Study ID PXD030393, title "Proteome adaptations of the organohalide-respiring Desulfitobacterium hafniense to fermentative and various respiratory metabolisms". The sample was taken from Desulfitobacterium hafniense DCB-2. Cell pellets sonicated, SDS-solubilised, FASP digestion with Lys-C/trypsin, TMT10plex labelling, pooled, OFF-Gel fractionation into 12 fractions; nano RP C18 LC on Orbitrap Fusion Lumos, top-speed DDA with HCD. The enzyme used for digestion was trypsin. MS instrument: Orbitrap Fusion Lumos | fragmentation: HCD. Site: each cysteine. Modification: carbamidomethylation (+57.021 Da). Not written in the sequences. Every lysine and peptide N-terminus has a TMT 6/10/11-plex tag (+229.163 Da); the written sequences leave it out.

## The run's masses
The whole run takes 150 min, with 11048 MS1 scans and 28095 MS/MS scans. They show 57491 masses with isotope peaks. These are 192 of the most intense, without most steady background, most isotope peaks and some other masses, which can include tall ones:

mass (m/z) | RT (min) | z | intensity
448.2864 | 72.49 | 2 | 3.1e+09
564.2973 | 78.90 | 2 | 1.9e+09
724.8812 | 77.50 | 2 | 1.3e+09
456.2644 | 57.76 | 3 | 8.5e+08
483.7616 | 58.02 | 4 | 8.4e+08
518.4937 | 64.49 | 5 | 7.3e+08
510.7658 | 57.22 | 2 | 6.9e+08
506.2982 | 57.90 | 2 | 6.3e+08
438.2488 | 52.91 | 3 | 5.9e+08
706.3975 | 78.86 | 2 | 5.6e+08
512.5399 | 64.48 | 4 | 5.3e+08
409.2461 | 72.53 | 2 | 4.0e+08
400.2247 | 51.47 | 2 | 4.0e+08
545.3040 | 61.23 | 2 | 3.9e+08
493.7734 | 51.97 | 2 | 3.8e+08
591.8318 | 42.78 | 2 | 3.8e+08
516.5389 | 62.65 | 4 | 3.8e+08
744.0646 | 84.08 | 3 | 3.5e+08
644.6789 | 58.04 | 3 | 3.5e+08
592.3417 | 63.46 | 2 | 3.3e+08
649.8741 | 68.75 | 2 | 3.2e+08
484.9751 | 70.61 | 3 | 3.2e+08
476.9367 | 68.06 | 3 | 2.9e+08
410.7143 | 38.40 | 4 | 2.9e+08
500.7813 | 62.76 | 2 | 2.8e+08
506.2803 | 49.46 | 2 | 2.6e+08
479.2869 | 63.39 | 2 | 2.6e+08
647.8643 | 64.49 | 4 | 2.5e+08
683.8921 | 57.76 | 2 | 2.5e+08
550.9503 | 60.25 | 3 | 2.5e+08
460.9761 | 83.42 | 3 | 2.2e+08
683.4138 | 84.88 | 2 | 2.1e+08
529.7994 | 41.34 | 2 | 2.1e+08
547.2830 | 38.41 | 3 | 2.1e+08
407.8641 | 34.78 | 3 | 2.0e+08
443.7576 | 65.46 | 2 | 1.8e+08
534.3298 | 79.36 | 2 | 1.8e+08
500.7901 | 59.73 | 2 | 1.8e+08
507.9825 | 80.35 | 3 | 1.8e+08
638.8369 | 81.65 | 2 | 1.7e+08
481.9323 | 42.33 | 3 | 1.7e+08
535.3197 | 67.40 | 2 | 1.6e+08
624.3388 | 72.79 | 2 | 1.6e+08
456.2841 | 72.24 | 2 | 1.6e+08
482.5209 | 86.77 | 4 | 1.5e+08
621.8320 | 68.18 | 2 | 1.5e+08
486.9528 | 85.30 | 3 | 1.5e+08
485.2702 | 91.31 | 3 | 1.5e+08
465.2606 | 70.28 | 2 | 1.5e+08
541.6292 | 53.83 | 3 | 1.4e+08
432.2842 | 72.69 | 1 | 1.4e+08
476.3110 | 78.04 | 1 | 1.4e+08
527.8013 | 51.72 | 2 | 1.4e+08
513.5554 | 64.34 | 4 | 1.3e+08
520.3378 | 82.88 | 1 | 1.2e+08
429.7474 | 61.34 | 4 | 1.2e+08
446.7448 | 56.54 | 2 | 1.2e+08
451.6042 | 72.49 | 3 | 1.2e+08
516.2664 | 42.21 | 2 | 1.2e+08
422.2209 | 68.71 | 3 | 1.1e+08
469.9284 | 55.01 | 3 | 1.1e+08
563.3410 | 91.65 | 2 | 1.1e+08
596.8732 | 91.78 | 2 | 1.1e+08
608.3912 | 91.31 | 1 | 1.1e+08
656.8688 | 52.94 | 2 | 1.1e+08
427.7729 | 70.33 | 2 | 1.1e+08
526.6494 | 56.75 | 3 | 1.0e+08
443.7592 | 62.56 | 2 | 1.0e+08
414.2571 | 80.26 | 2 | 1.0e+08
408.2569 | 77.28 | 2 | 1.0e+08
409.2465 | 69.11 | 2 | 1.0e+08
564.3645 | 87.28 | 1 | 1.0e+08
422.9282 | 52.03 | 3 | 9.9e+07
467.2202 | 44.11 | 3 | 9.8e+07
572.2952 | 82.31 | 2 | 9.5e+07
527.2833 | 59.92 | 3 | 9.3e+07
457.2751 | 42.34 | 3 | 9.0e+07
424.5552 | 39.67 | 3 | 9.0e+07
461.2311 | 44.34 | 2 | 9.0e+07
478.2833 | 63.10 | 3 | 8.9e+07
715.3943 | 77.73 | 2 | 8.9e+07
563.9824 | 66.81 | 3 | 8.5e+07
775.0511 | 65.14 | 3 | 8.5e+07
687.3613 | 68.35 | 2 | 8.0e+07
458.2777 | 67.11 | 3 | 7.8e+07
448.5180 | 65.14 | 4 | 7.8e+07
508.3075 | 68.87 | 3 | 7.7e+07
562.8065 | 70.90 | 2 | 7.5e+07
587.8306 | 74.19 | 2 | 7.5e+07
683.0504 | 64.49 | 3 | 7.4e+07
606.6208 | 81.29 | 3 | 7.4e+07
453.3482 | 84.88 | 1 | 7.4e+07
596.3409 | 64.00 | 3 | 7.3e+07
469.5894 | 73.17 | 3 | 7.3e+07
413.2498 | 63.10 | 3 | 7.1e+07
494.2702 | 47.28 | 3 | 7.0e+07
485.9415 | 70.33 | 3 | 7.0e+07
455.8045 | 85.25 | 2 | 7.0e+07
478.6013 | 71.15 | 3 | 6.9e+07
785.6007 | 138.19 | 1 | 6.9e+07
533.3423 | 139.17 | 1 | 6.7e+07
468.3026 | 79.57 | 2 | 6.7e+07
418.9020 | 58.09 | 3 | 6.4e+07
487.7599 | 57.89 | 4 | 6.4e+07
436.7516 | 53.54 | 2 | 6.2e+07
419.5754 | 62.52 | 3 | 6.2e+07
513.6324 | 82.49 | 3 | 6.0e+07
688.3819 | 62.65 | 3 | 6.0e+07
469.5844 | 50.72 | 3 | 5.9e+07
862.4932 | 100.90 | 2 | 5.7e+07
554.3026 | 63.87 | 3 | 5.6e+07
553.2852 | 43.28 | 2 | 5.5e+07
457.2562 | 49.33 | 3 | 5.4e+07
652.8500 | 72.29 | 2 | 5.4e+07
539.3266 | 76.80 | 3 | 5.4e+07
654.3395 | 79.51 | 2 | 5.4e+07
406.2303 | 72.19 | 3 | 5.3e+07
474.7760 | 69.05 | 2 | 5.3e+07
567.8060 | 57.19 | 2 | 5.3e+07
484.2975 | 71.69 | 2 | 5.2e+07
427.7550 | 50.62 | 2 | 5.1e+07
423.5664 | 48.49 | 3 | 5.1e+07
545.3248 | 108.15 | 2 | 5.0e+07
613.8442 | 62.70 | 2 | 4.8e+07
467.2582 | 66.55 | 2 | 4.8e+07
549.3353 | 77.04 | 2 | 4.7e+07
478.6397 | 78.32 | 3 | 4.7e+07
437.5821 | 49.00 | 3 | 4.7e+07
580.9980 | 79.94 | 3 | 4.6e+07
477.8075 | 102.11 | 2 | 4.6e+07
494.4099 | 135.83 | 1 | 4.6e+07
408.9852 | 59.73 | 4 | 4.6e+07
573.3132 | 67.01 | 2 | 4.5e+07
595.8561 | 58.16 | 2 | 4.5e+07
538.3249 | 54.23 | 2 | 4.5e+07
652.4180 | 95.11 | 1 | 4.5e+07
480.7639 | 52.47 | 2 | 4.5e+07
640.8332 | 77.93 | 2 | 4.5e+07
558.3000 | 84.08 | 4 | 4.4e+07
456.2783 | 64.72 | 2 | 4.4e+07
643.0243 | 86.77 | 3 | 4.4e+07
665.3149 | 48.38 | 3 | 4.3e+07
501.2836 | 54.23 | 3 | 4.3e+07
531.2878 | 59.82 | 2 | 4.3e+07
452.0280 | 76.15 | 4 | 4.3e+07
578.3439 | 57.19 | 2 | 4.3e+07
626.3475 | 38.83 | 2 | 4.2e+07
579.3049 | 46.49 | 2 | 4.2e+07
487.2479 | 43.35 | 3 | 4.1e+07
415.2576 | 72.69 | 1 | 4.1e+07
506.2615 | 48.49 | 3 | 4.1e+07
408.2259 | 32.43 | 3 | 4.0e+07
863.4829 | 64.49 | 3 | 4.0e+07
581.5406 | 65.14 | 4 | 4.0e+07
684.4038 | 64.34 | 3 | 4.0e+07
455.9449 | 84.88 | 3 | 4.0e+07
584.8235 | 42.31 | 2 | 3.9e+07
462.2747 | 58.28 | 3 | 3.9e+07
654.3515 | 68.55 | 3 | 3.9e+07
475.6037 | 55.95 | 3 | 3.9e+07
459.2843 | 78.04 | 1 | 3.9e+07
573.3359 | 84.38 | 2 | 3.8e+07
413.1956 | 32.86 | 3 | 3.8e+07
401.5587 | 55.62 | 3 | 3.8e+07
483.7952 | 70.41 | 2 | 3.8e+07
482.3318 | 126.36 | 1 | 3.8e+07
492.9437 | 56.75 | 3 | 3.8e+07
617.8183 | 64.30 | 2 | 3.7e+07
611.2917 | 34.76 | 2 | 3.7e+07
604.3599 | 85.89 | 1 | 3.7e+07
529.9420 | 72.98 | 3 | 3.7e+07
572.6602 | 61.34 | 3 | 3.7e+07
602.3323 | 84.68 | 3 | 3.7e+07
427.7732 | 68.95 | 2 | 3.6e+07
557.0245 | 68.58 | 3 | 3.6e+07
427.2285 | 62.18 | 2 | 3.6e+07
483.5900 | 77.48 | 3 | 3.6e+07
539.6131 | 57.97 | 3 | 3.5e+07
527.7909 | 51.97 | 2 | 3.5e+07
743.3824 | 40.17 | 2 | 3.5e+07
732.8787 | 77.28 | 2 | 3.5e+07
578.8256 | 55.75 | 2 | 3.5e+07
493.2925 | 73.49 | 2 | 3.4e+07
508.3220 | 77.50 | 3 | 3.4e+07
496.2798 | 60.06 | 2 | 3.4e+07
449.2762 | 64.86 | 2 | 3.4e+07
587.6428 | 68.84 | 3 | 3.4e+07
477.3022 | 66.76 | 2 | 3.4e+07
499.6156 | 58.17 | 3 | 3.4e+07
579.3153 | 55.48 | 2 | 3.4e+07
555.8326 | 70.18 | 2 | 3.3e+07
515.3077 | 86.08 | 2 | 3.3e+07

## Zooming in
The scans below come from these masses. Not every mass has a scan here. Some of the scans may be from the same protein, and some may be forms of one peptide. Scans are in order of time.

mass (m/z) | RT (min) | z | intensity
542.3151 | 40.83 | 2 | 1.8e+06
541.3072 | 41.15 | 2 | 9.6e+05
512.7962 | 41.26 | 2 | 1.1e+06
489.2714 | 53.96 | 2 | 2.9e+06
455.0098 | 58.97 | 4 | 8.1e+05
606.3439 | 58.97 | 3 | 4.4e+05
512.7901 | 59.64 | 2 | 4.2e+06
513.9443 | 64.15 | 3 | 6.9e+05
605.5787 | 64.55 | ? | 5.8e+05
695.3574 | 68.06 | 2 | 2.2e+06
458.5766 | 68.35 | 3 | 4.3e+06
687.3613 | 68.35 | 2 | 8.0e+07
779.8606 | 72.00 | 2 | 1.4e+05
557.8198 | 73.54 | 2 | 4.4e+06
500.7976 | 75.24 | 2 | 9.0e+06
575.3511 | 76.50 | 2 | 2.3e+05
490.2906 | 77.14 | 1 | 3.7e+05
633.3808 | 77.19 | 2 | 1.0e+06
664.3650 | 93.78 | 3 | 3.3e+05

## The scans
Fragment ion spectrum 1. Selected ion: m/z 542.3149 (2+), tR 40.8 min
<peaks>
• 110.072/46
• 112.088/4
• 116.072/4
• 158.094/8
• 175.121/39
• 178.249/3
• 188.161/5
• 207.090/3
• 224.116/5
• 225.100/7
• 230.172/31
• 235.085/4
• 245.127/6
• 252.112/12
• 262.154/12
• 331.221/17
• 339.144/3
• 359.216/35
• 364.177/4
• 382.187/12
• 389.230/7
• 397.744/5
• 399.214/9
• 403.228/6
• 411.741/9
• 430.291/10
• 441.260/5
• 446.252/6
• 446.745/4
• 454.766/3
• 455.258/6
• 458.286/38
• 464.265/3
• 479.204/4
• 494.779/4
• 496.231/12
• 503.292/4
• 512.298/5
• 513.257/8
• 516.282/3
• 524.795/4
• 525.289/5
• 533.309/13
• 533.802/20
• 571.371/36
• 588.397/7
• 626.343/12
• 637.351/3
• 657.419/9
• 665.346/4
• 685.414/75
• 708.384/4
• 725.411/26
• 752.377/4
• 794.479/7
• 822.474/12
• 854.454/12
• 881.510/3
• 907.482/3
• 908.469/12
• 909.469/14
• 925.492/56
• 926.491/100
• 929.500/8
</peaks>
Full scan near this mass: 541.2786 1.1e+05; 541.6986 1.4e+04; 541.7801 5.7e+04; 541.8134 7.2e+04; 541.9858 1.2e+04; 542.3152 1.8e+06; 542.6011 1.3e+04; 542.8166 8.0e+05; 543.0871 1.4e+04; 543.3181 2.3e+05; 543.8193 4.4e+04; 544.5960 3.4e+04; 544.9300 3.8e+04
Best match: EVINHSR - 99%
Protein: Trigger factor domain protein (Dhaf_0732, B8FW10)
Fragment ions: 110.072 [immonium H], 112.088 [immonium R-NH3], 158.094 [y1-NH3], 175.121 [y1], 207.090 [internal-HS-H2O], 224.116 [internal-NH-CO], 225.100 [internal-HS], 230.172 [whole tag], 245.127 [y2-NH3], 252.112 [internal-NH], 262.154 [y2], 331.221 [a1], 339.144 [internal-NHS], 359.216 [b1], 382.187 [y3-NH3], 399.214 [y3], 403.228 [b5-NH3(2+)], 411.741 [b5(2+)], 430.291 [a2], 446.252 [b6-H2O(2+)], 446.745 [b6-NH3(2+)], 455.258 [b6(2+)], 458.286 [b2], 464.265 [internal-VINH], 496.231 [y4-NH3], 513.257 [y4], 533.309 [precursor-H2O(2+)], 533.802 [precursor-NH3(2+)], 571.371 [b3], 626.343 [y5], 657.419 [a4], 685.414 [b4], 708.384 [y6-NH3], 725.411 [y6], 794.479 [a5], 822.474 [b5]

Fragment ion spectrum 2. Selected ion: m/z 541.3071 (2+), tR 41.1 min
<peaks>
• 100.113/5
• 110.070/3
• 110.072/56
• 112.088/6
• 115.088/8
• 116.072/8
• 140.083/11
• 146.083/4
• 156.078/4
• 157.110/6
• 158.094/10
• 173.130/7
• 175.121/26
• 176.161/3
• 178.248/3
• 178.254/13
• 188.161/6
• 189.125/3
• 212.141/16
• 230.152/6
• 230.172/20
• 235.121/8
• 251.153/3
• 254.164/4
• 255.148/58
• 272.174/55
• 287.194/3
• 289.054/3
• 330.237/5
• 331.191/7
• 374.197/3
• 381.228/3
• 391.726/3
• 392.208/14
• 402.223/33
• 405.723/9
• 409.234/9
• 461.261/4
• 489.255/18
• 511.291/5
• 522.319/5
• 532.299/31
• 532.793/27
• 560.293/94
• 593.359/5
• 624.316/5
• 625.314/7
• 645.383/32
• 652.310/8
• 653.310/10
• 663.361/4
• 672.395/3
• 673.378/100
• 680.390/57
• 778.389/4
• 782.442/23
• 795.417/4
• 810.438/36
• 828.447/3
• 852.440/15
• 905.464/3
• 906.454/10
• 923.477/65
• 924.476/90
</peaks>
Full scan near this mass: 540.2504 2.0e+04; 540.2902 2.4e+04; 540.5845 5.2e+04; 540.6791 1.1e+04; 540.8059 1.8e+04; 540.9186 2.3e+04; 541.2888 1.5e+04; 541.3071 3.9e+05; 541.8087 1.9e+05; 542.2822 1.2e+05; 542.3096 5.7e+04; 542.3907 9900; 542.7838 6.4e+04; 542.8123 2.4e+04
Best match: GDSAIHPR - 99%
Protein: 3-chloro-4-hydroxyphenylacetate reductive dehalogenase (cprA, P81594)
Fragment ions: 110.072 [immonium H], 112.088 [immonium R-NH3], 157.110 [y1-H2O], 158.094 [y1-NH3], 175.121 [y1], 230.172 [whole tag], 235.121 [internal-HP], 251.153 [internal-IH], 254.164 [y2-H2O], 255.148 [y2-NH3], 272.174 [y2], 287.194 [b1], 392.208 [y3-NH3], 402.223 [b2], 405.723 [b6(2+)], 409.234 [y3], 461.261 [a3], 489.255 [b3], 522.319 [y4], 532.299 [precursor-H2O(2+)], 532.793 [precursor-NH3(2+)], 560.293 [b4], 593.359 [y5], 645.383 [a5], 663.361 [y6-NH3], 673.378 [b5], 680.390 [y6], 778.389 [y7-NH3], 782.442 [a6], 795.417 [y7], 810.438 [b6]

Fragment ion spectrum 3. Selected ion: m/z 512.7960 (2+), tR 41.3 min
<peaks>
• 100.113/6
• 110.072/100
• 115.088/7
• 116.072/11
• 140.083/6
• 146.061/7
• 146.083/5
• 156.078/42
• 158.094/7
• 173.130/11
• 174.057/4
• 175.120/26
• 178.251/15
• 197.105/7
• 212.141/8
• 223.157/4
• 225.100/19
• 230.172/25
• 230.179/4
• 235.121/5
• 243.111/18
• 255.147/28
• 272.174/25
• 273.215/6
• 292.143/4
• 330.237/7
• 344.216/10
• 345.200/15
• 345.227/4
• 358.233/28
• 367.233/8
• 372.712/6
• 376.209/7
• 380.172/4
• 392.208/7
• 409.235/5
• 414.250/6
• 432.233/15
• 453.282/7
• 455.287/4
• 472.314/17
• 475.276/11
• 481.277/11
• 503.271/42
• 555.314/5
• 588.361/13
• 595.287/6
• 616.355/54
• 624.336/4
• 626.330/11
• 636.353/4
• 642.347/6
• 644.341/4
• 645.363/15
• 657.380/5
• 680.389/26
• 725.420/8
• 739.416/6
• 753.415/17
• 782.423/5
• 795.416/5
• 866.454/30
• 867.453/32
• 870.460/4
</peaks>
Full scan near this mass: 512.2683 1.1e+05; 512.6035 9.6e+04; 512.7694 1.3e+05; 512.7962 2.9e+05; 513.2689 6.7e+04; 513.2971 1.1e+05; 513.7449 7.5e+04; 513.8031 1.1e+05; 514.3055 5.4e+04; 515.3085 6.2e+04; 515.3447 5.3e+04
Against scan 2, this peptide measures about 57.02 Da lighter. Recurring here: that scan's y1, y2, y3 and y6. Shifted by that mass: scan 2's b2 to 345.200 (b1 here), b3 to 432.233 (b2 here), b4 to 503.271 (b3 here), b5 to 616.355 (b4 here), b6 to 753.415 (b5 here).
Best match: DSAIHPR - 99%
Protein: 3-chloro-4-hydroxyphenylacetate reductive dehalogenase (cprA, P81594)
Fragment ions: 110.072 [immonium H], 158.094 [y1-NH3], 175.120 [y1], 230.172 [whole tag], 235.121 [internal-HP], 255.147 [y2-NH3], 272.174 [y2], 345.200 [b1], 392.208 [y3-NH3], 409.235 [y3], 432.233 [b2], 475.276 [a3], 503.271 [b3], 588.361 [a4], 616.355 [b4], 680.389 [y6], 725.420 [a5], 753.415 [b5]

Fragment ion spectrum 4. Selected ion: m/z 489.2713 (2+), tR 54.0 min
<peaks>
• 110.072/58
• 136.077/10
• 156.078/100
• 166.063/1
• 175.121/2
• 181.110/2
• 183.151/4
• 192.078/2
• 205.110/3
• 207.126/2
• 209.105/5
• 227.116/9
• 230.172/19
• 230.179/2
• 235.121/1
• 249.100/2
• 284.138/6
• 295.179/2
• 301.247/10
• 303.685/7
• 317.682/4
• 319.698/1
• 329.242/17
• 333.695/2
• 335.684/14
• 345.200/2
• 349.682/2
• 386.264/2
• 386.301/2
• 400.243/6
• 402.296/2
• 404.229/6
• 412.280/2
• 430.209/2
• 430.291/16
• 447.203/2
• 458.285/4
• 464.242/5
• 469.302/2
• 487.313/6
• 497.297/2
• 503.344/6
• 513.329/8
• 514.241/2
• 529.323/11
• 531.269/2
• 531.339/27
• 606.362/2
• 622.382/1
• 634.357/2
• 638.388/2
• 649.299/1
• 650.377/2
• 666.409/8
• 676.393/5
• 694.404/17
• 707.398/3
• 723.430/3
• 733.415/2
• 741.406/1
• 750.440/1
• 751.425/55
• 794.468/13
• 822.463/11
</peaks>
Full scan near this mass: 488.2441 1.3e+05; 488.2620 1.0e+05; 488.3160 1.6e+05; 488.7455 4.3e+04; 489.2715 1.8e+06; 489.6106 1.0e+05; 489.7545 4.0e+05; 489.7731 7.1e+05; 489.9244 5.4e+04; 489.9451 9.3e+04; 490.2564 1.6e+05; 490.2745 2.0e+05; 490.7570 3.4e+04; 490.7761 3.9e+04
Best match: VTTYGAH - 99%
Protein: 4Fe-4S ferredoxin-type domain-containing protein (Dhaf_2910, B8FYL0)
Fragment ions: 110.072 [immonium H], 136.077 [immonium Y], 156.078 [y1], 209.105 [y2-H2O], 227.116 [y2], 230.172 [whole tag], 284.138 [y3], 301.247 [a1], 329.242 [b1], 402.296 [a2], 412.280 [b2-H2O], 430.291 [b2], 447.203 [y4], 503.344 [a3], 513.329 [b3-H2O], 531.339 [b3], 649.299 [y6], 666.409 [a4], 676.393 [b4-H2O], 694.404 [b4], 723.430 [a5], 733.415 [b5-H2O], 751.425 [b5], 794.468 [a6], 822.463 [b6]

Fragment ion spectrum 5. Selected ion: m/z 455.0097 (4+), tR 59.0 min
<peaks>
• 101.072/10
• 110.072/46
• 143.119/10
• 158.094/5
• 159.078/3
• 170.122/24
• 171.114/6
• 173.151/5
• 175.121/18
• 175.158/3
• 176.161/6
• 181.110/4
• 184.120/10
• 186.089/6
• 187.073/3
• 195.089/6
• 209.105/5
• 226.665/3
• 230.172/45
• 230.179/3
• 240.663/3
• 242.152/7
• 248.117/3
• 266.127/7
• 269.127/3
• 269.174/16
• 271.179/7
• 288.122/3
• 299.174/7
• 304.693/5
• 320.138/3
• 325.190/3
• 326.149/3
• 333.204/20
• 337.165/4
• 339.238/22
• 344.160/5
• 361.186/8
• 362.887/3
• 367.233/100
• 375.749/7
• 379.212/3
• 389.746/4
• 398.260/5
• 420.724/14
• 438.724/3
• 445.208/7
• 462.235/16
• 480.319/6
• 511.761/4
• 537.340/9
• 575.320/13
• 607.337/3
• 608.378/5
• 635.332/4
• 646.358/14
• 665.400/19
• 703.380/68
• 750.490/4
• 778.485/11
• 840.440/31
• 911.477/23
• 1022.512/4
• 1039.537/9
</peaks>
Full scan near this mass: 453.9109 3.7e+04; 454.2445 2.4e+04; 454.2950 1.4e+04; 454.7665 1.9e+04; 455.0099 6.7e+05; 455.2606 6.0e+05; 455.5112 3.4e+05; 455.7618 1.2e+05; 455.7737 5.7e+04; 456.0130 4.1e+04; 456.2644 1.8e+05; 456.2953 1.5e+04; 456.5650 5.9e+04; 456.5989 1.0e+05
Best match: HIGAGLQAHGAITGER - 99%
Protein: Stage 0 sporulation protein A homolog (Dhaf_3979, B8FSX6)
Fragment ions: 101.072 [immonium Q], 110.072 [immonium H], 143.119 [internal-IG-CO], 158.094 [y1-NH3], 159.078 [internal-TG], 171.114 [internal-IG], 175.121 [y1], 181.110 [internal-AH-CO], 184.120 [b1(2+)], 186.089 [internal-GAG], 187.073 [internal-GE], 195.089 [internal-HG], 209.105 [internal-AH], 230.172 [whole tag], 240.663 [b2(2+)], 242.152 [internal-LQ], 266.127 [internal-AHG], 269.174 [b3(2+)], 288.122 [internal-TGE], 299.174 [internal-GLQ], 304.693 [b4(2+)], 333.204 [b5(2+)], 337.165 [internal-QAH], 339.238 [a1], 344.160 [y3-NH3], 361.186 [y3], 367.233 [b1], 379.212 [internal-HGAI], 389.746 [b6(2+)], 420.724 [y8(2+)], 445.208 [y4-NH3], 462.235 [y4], 480.319 [b2], 511.761 [y10-NH3(2+)], 537.340 [b3], 575.320 [y5], 608.378 [b4], 646.358 [y6], 665.400 [b5], 703.380 [y7], 750.490 [a6], 778.485 [b6], 840.440 [y8], 911.477 [y9], 1022.512 [y10-NH3], 1039.537 [y10]

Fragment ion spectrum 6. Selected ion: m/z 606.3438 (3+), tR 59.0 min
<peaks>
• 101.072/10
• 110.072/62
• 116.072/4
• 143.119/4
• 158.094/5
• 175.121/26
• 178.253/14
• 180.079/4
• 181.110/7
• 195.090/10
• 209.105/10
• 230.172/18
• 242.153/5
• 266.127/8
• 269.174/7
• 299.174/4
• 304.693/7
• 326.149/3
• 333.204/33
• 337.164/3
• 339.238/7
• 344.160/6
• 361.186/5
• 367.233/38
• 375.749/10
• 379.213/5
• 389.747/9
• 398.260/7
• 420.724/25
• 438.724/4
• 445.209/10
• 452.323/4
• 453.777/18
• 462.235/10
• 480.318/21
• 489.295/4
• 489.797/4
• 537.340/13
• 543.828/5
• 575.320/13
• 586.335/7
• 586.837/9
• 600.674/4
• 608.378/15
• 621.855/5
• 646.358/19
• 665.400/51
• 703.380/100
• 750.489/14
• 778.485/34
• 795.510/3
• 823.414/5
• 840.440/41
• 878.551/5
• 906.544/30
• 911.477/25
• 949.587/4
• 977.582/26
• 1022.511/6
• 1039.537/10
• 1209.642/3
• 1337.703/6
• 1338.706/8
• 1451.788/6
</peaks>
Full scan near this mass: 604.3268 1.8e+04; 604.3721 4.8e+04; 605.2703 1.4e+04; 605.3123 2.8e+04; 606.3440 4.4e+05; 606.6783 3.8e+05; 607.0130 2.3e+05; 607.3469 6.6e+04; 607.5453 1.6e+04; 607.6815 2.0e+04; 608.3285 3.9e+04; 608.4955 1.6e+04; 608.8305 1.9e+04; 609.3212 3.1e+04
Same neutral mass as scan 5, at another charge and at about the same time. The peaks in common include scan 5's y4, y5, y6, y7, y8, y8(2+), y9 and y10.
Best match: HIGAGLQAHGAITGER - 99%
Protein: Stage 0 sporulation protein A homolog (Dhaf_3979, B8FSX6)
Fragment ions: 101.072 [immonium Q], 110.072 [immonium H], 158.094 [y1-NH3], 175.121 [y1], 181.110 [internal-AH-CO], 195.090 [internal-HG], 209.105 [internal-AH], 230.172 [whole tag], 242.153 [internal-LQ], 266.127 [internal-AHG], 269.174 [b3(2+)], 299.174 [internal-GLQ], 304.693 [b4(2+)], 333.204 [b5(2+)], 337.164 [internal-QAH], 339.238 [a1], 344.160 [y3-NH3], 361.186 [y3], 367.233 [b1], 379.213 [internal-HGAI], 389.747 [b6(2+)], 420.724 [y8(2+)], 445.209 [y4-NH3], 452.323 [a2], 453.777 [b7(2+)], 462.235 [y4], 480.318 [b2], 489.295 [b8(2+)], 489.797 [b8(2+) isotope], 537.340 [b3], 575.320 [y5], 586.335 [b10(2+)], 586.837 [b10(2+) isotope], 600.674 [precursor-NH3(3+)], 608.378 [b4], 621.855 [b11(2+)], 646.358 [y6], 665.400 [b5], 703.380 [y7], 750.489 [a6], 778.485 [b6], 823.414 [y8-NH3], 840.440 [y8], 878.551 [a7], 906.544 [b7], 911.477 [y9], 949.587 [a8], 977.582 [b8], 1022.511 [y10-NH3], 1039.537 [y10], 1209.642 [y12], 1337.703 [y14], 1338.706 [y14 isotope]

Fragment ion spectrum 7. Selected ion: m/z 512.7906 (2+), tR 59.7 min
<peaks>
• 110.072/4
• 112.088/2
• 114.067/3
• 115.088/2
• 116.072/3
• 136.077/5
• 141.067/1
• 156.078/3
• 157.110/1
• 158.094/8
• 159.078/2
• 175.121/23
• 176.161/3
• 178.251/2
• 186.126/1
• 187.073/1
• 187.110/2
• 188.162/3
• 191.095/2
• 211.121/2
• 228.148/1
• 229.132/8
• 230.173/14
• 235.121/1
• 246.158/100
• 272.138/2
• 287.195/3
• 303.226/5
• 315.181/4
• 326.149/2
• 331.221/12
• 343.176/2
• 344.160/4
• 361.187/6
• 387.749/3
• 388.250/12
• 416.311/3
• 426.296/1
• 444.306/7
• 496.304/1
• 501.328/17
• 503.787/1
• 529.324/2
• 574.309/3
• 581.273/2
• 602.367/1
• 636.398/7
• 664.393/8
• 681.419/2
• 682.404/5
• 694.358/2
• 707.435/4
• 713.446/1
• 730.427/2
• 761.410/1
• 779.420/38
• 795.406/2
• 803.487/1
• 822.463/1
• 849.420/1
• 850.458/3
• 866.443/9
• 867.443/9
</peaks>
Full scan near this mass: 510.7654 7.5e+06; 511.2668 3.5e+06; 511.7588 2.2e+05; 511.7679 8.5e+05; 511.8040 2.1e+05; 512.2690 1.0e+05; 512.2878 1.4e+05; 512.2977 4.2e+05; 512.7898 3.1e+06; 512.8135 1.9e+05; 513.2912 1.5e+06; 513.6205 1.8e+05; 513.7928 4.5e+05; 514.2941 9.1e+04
Best match: TLGYN[+0.9840]AR - 99%
Protein: 3-chloro-4-hydroxyphenylacetate reductive dehalogenase (cprA, P81594)
Fragment ions: 112.088 [immonium R-NH3], 136.077 [immonium Y], 157.110 [y1-H2O], 158.094 [y1-NH3], 159.078 [internal-N[+0.9840]A-CO], 175.121 [y1], 187.073 [internal-N[+0.9840]A], 228.148 [y2-H2O], 229.132 [y2-NH3], 230.173 [whole tag], 246.158 [y2], 303.226 [a1], 331.221 [b1], 343.176 [y3-H2O], 344.160 [y3-NH3], 361.187 [y3], 416.311 [a2], 426.296 [b2-H2O], 444.306 [b2], 501.328 [b3], 503.787 [precursor-H2O(2+)], 581.273 [y5], 636.398 [a4], 664.393 [b4], 694.358 [y6], 761.410 [b5-H2O], 779.420 [b5], 822.463 [a6], 850.458 [b6]

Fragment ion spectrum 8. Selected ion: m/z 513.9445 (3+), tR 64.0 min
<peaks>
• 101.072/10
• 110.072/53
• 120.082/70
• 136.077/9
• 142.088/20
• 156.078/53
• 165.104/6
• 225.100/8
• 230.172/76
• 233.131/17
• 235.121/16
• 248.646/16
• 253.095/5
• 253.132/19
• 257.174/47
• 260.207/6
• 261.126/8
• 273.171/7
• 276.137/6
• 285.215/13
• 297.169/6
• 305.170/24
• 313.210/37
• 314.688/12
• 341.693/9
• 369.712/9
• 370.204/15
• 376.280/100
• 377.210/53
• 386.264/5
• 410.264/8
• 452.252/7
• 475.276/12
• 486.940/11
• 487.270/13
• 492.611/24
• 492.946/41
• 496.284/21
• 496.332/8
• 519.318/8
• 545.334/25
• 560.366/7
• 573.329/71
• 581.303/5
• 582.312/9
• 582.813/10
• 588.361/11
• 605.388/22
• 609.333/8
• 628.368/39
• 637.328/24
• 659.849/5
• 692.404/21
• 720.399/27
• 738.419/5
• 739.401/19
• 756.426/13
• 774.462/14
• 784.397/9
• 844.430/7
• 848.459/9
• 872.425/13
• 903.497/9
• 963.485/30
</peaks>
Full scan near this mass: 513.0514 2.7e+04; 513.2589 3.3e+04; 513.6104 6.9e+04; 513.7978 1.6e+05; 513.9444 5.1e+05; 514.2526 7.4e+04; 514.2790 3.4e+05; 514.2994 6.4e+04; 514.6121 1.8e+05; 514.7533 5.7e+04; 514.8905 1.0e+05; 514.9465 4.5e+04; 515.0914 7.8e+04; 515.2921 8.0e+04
Best match: M[+15.9949]PYFQDHK - 99%
Protein: Stage 0 sporulation protein A homolog (Dhaf_3979, B8FSX6)
Fragment ions: 101.072 [immonium Q], 110.072 [immonium H], 120.082 [immonium F], 136.077 [immonium Y], 230.172 [whole tag], 257.174 [y2(2+)], 314.688 [y3(2+)], 369.712 [y4-H2O(2+)], 370.204 [y4-NH3(2+)], 376.280 [y1], 377.210 [b1], 410.264 [b2-CH4SO], 452.252 [y5(2+)], 492.611 [precursor-CH4SO(3+)], 492.946 [precursor-CH4SO(3+) isotope], 573.329 [b3-CH4SO], 582.312 [y7(2+)], 582.813 [y7(2+) isotope], 609.333 [a3], 628.368 [y3], 637.328 [b3], 720.399 [b4-CH4SO], 738.419 [y4-H2O], 739.401 [y4-NH3], 756.426 [y4], 784.397 [b4], 848.459 [b5-CH4SO], 903.497 [y5], 963.485 [b6-CH4SO]

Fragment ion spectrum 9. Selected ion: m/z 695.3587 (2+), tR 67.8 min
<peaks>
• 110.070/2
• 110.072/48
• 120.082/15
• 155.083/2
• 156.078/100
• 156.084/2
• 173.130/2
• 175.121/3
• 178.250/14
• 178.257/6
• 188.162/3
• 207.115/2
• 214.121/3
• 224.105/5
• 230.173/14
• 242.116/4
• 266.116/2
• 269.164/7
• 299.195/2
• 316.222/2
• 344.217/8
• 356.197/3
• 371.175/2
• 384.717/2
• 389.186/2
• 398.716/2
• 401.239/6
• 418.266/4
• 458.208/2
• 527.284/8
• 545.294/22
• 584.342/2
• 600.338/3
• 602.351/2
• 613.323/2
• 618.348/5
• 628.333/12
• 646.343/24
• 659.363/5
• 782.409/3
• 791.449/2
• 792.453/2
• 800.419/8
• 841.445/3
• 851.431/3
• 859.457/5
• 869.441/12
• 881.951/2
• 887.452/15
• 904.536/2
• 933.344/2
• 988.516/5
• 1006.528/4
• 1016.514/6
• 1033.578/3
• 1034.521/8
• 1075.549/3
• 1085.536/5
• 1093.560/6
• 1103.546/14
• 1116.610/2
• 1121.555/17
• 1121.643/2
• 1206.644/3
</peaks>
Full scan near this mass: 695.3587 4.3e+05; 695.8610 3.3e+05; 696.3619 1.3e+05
Best match: unidentified

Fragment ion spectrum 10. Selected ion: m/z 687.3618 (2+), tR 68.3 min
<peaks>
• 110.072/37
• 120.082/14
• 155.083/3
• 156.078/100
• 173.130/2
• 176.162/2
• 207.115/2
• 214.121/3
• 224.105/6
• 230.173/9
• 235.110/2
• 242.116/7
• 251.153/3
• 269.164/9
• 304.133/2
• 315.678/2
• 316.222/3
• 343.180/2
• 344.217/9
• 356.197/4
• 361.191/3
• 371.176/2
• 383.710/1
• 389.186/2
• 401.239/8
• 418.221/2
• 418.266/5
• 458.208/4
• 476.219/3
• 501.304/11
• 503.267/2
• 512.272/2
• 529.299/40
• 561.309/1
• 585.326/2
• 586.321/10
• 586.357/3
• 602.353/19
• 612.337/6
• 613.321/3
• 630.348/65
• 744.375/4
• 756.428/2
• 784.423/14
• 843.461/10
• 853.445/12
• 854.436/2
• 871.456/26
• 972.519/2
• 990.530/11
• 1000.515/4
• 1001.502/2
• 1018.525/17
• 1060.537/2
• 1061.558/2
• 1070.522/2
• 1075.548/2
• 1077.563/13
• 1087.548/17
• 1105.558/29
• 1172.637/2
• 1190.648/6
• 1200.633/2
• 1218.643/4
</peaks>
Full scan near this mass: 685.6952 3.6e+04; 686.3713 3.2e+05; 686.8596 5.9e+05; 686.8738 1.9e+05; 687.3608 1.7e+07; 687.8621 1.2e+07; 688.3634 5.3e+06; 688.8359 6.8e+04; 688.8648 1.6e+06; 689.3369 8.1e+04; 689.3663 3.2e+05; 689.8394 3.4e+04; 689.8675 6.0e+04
Best match: NGQTPGSFSIH - 99%
Protein: Trigger factor domain protein (Dhaf_0732, B8FW10)
Fragment ions: 110.072 [immonium H], 120.082 [immonium F], 155.083 [internal-PG], 156.078 [y1], 207.115 [internal-SF-CO], 224.105 [internal-PGS-H2O], 230.173 [whole tag], 235.110 [internal-SF], 242.116 [internal-PGS], 251.153 [y2-H2O], 269.164 [y2], 316.222 [a1], 344.217 [b1], 356.197 [y3], 389.186 [internal-PGSF], 401.239 [b2], 476.219 [internal-PGSFS], 501.304 [a3], 503.267 [y4], 512.272 [b3-NH3], 529.299 [b3], 602.353 [a4], 612.337 [b4-H2O], 613.321 [b4-NH3], 630.348 [b4], 744.375 [y7], 756.428 [a6], 784.423 [b6], 843.461 [a7], 853.445 [b7-H2O], 854.436 [b7-NH3], 871.456 [b7], 990.530 [a8], 1000.515 [b8-H2O], 1001.502 [b8-NH3], 1018.525 [b8], 1077.563 [a9], 1087.548 [b9-H2O], 1105.558 [b9], 1190.648 [a10], 1200.633 [b10-H2O], 1218.643 [b10]

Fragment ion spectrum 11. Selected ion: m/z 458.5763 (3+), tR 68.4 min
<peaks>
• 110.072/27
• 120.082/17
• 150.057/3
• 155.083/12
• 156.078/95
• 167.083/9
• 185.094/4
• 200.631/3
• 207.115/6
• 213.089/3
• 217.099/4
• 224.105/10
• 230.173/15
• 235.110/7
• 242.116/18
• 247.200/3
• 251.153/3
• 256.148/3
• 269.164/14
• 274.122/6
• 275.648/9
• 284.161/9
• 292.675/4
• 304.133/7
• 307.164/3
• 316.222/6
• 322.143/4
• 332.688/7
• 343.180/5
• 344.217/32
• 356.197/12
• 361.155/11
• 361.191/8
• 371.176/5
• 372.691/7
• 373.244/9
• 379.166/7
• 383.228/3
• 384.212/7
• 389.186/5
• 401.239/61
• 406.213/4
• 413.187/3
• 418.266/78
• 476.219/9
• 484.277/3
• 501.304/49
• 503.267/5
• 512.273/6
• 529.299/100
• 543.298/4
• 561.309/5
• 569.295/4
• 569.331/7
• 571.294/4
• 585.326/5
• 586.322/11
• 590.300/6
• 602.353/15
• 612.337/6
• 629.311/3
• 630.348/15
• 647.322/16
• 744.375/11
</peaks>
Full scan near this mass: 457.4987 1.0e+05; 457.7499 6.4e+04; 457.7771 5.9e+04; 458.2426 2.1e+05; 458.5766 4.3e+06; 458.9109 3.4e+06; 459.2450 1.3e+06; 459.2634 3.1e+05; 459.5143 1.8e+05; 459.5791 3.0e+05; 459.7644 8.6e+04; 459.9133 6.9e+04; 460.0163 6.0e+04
Same neutral mass as scan 10, at another charge and at about the same time. Shared peaks include that scan's b2, b3, b4, y1, y2, y3, y4 and y7.
Best match: NGQTPGSFSIH - 99%
Protein: Trigger factor domain protein (Dhaf_0732, B8FW10)
Fragment ions: 110.072 [immonium H], 120.082 [immonium F], 155.083 [internal-PG], 156.078 [y1], 207.115 [internal-SF-CO], 217.099 [internal-SF-H2O], 224.105 [internal-PGS-H2O], 230.173 [whole tag], 235.110 [internal-SF], 242.116 [internal-PGS], 251.153 [y2-H2O], 269.164 [y2], 304.133 [internal-SFS-H2O], 316.222 [a1], 322.143 [internal-SFS], 344.217 [b1], 356.197 [y3], 372.691 [y7(2+)], 373.244 [a2], 379.166 [internal-GSFS], 383.228 [b2-H2O], 384.212 [b2-NH3], 389.186 [internal-PGSF], 401.239 [b2], 476.219 [internal-PGSFS], 501.304 [a3], 503.267 [y4], 512.273 [b3-NH3], 529.299 [b3], 590.300 [y5], 602.353 [a4], 612.337 [b4-H2O], 629.311 [y6-H2O], 630.348 [b4], 647.322 [y6], 744.375 [y7]

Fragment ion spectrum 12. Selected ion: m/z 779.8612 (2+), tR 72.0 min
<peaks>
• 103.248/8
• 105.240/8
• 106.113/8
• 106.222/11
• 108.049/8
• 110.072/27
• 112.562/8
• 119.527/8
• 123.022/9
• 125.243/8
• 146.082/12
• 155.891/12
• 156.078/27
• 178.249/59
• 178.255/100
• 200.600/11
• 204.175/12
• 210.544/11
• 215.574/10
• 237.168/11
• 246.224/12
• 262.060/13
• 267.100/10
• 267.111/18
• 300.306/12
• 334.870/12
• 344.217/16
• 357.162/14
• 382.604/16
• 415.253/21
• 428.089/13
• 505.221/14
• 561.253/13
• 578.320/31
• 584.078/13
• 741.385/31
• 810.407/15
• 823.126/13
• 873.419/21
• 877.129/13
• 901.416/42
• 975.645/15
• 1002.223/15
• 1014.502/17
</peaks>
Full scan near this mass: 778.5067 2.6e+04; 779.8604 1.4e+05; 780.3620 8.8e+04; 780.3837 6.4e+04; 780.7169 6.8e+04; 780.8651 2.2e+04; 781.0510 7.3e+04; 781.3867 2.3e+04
Best match: NAYYCLTCQH - 90%
Protein: Formamidopyrimidine-DNA glycosylase (Dhaf_1266, B8G1A8)
Fragment ions: 110.072 [immonium H], 156.078 [y1], 267.111 [y2-NH3], 344.217 [b1], 415.253 [b2], 578.320 [b3], 741.385 [b4], 873.419 [a5], 901.416 [b5], 1014.502 [b6]

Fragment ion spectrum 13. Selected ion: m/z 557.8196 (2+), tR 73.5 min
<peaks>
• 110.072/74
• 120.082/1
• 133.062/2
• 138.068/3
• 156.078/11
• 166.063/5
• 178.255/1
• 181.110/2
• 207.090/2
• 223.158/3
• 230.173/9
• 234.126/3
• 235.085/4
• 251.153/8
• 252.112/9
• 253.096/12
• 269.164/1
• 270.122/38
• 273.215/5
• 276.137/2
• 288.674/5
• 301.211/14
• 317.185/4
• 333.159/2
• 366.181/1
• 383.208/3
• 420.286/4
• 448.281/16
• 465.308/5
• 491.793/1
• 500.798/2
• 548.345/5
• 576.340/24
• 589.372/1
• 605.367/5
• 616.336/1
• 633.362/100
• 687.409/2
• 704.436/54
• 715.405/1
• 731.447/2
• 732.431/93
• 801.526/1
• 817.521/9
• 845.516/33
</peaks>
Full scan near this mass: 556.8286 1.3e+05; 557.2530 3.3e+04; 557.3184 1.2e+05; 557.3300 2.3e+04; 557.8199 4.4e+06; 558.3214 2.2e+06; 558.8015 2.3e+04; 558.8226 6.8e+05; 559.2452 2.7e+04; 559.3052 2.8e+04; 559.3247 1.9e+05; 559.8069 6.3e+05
Best match: AFQGVIHN - 99%
Protein: Methyl-accepting chemotaxis sensory transducer (Dhaf_0283, B8G0T2)
Fragment ions: 110.072 [immonium H], 120.082 [immonium F], 133.062 [y1], 223.158 [internal-IH-CO], 230.173 [whole tag], 251.153 [internal-IH], 252.112 [y2-H2O], 253.096 [y2-NH3], 270.122 [y2], 273.215 [a1], 276.137 [internal-FQ], 301.211 [b1], 333.159 [internal-FQG], 366.181 [y3-NH3], 383.208 [y3], 420.286 [a2], 448.281 [b2], 491.793 [b7(2+)], 548.345 [a3], 576.340 [b3], 605.367 [a4], 616.336 [b4-NH3], 633.362 [b4], 704.436 [a5], 715.405 [b5-NH3], 732.431 [b5], 817.521 [a6], 845.516 [b6]

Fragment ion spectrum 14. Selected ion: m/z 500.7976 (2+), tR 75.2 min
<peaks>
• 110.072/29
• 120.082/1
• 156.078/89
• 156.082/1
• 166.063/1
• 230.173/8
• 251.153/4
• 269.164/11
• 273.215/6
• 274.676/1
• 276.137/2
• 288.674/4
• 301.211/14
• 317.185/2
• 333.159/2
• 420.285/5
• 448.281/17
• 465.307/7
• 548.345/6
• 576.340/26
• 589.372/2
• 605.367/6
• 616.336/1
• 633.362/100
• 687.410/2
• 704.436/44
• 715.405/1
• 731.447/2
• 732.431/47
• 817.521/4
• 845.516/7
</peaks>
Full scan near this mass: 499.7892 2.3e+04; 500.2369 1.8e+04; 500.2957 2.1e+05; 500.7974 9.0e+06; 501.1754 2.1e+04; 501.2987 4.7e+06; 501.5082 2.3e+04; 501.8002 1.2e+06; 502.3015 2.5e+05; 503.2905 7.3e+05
Compared with scan 13, this peptide measures about 114.04 Da lighter. Shared peaks include that scan's b1, b2, b3, b4, b5 and b6. Shifted by that mass: scan 13's y2 to 156.078 (y1 here), y3 to 269.164 (y2 here).
Best match: AFQGVIH - 99%
Protein: Methyl-accepting chemotaxis sensory transducer (Dhaf_0283, B8G0T2)
Fragment ions: 110.072 [immonium H], 120.082 [immonium F], 156.078 [y1], 230.173 [whole tag], 251.153 [y2-H2O], 269.164 [y2], 273.215 [a1], 276.137 [internal-FQ], 301.211 [b1], 333.159 [internal-FQG], 420.285 [a2], 448.281 [b2], 548.345 [a3], 576.340 [b3], 605.367 [a4], 616.336 [b4-NH3], 633.362 [b4], 704.436 [a5], 715.405 [b5-NH3], 732.431 [b5], 817.521 [a6], 845.516 [b6]

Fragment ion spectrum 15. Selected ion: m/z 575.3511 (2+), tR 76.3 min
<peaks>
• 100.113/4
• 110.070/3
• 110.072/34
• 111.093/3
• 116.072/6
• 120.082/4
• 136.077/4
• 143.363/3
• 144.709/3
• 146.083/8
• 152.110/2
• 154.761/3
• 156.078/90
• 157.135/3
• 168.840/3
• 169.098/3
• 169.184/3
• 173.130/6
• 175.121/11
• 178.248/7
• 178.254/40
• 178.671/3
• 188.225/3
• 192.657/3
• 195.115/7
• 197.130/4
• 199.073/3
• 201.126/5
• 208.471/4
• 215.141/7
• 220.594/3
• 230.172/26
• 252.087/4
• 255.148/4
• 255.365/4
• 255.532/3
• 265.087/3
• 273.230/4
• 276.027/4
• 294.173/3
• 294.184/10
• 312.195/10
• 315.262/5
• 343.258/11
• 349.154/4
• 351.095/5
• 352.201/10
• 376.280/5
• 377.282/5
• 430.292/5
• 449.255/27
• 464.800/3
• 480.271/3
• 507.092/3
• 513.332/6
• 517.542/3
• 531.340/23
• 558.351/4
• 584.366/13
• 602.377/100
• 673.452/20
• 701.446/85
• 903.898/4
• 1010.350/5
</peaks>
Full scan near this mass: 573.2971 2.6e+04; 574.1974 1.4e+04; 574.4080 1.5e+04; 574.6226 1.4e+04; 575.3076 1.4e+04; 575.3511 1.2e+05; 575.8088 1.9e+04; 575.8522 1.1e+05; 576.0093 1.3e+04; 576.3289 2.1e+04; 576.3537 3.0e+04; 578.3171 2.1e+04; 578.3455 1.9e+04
Best match: LSTAVPPVH - 99%
Protein: 4Fe-4S ferredoxin-type domain-containing protein (Dhaf_2910, B8FYL0)
Fragment ions: 110.072 [immonium H], 156.078 [y1], 195.115 [internal-PP], 197.130 [internal-VP], 230.172 [whole tag], 255.148 [y2], 294.184 [internal-VPP], 315.262 [a1], 343.258 [b1], 352.201 [y3], 430.292 [b2], 449.255 [y4], 513.332 [b3-H2O], 531.340 [b3], 584.366 [b4-H2O], 602.377 [b4], 673.452 [a5], 701.446 [b5]

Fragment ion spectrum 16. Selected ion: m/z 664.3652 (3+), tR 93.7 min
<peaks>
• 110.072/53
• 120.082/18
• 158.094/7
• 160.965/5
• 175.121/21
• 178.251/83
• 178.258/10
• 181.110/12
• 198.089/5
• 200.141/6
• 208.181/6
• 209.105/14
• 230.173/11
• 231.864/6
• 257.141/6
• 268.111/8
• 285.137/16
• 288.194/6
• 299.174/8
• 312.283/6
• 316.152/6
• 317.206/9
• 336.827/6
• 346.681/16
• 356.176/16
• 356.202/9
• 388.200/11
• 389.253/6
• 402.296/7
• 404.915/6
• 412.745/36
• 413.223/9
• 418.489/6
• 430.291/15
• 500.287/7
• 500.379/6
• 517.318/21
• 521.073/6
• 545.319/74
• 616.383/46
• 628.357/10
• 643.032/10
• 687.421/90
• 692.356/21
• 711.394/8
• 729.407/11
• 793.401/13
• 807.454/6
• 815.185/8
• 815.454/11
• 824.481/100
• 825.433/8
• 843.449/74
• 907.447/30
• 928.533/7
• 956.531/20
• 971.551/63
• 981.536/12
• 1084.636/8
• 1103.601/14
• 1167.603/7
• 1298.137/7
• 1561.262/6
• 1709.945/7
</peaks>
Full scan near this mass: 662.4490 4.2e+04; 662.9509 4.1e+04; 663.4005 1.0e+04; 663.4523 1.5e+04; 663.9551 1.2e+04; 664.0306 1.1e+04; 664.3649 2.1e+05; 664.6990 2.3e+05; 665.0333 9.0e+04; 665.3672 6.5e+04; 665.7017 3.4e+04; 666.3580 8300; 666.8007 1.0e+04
Best match: SLDM[+15.9949]TNIFHAVQTIR - 99%
Protein: Uncharacterized protein (Dhaf_0589, B8FV09)
Fragment ions: 110.072 [immonium H], 120.082 [immonium F], 158.094 [y1-NH3], 175.121 [y1], 181.110 [internal-HA-CO], 209.105 [internal-HA], 230.173 [whole tag], 257.141 [internal-FH-CO], 285.137 [internal-FH], 299.174 [internal-AVQ], 317.206 [b1], 356.176 [internal-FHA], 389.253 [y3], 402.296 [a2], 412.745 [y7(2+)], 430.291 [b2], 500.287 [y4-NH3], 517.318 [y4], 545.319 [b3], 616.383 [y5], 628.357 [b4-CH4SO], 643.032 [precursor-CH4SO(3+)], 687.421 [y6], 692.356 [b4], 729.407 [b5-CH4SO], 793.401 [b5], 807.454 [y7-NH3], 824.481 [y7], 843.449 [b6-CH4SO], 907.447 [b6], 956.531 [b7-CH4SO], 971.551 [y8], 1084.636 [y9], 1103.601 [b8-CH4SO], 1167.603 [b8]

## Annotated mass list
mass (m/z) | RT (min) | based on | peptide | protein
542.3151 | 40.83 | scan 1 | EVINHSR | Trigger factor domain protein (B8FW10)
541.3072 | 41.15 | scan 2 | GDSAIHPR | cprA
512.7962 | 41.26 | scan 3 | DSAIHPR | cprA
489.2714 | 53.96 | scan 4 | VTTYGAH | 4Fe-4S ferredoxin-type domain-containing protein (B8FYL0)
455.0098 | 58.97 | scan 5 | HIGAGLQAHGAITGER | Stage 0 sporulation protein A homolog (B8FSX6)
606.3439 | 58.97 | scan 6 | HIGAGLQAHGAITGER | Stage 0 sporulation protein A homolog (B8FSX6)
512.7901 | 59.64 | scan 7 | TLGYN[+0.9840]AR | cprA
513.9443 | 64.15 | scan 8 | M[+15.9949]PYFQDHK | Stage 0 sporulation protein A homolog (B8FSX6)
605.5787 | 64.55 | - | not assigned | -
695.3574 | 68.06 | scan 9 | not assigned | -
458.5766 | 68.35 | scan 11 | NGQTPGSFSIH | Trigger factor domain protein (B8FW10)
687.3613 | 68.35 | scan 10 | NGQTPGSFSIH | Trigger factor domain protein (B8FW10)
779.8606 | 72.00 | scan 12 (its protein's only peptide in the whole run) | NAYYCLTCQH | Formamidopyrimidine-DNA glycosylase (B8G1A8) (rests on one peptide)
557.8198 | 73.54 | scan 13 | AFQGVIHN | Methyl-accepting chemotaxis sensory transducer (B8G0T2)
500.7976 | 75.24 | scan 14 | AFQGVIH | Methyl-accepting chemotaxis sensory transducer (B8G0T2)
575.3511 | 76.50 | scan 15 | LSTAVPPVH | 4Fe-4S ferredoxin-type domain-containing protein (B8FYL0)
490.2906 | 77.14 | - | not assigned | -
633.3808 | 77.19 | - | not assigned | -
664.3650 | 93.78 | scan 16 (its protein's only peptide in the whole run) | SLDM[+15.9949]TNIFHAVQTIR | Uncharacterized protein (B8FV09) (rests on one peptide)

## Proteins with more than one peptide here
- Scans 1, 10 and 11: 2 peptides of Trigger factor domain protein (Dhaf_0732, B8FW10). These scans cover residues 127-133 and 301-311 of its 311 residues.
- Scans 2, 3 and 7: 3 peptides of 3-chloro-4-hydroxyphenylacetate reductive dehalogenase (cprA, P81594). These scans cover residues 260-266 and 293-300 of its 445 residues.
- Scans 4 and 15: 2 peptides of 4Fe-4S ferredoxin-type domain-containing protein (Dhaf_2910, B8FYL0). These scans cover residues 223-231 and 281-287 of its 400 residues.
- Scans 5, 6 and 8: 2 peptides of Stage 0 sporulation protein A homolog (Dhaf_3979, B8FSX6). These scans cover residues 20-27 and 160-175 of its 348 residues.
- Scans 13 and 14: 2 peptides of Methyl-accepting chemotaxis sensory transducer (Dhaf_0283, B8G0T2). These scans cover residues 222-229 of its 541 residues.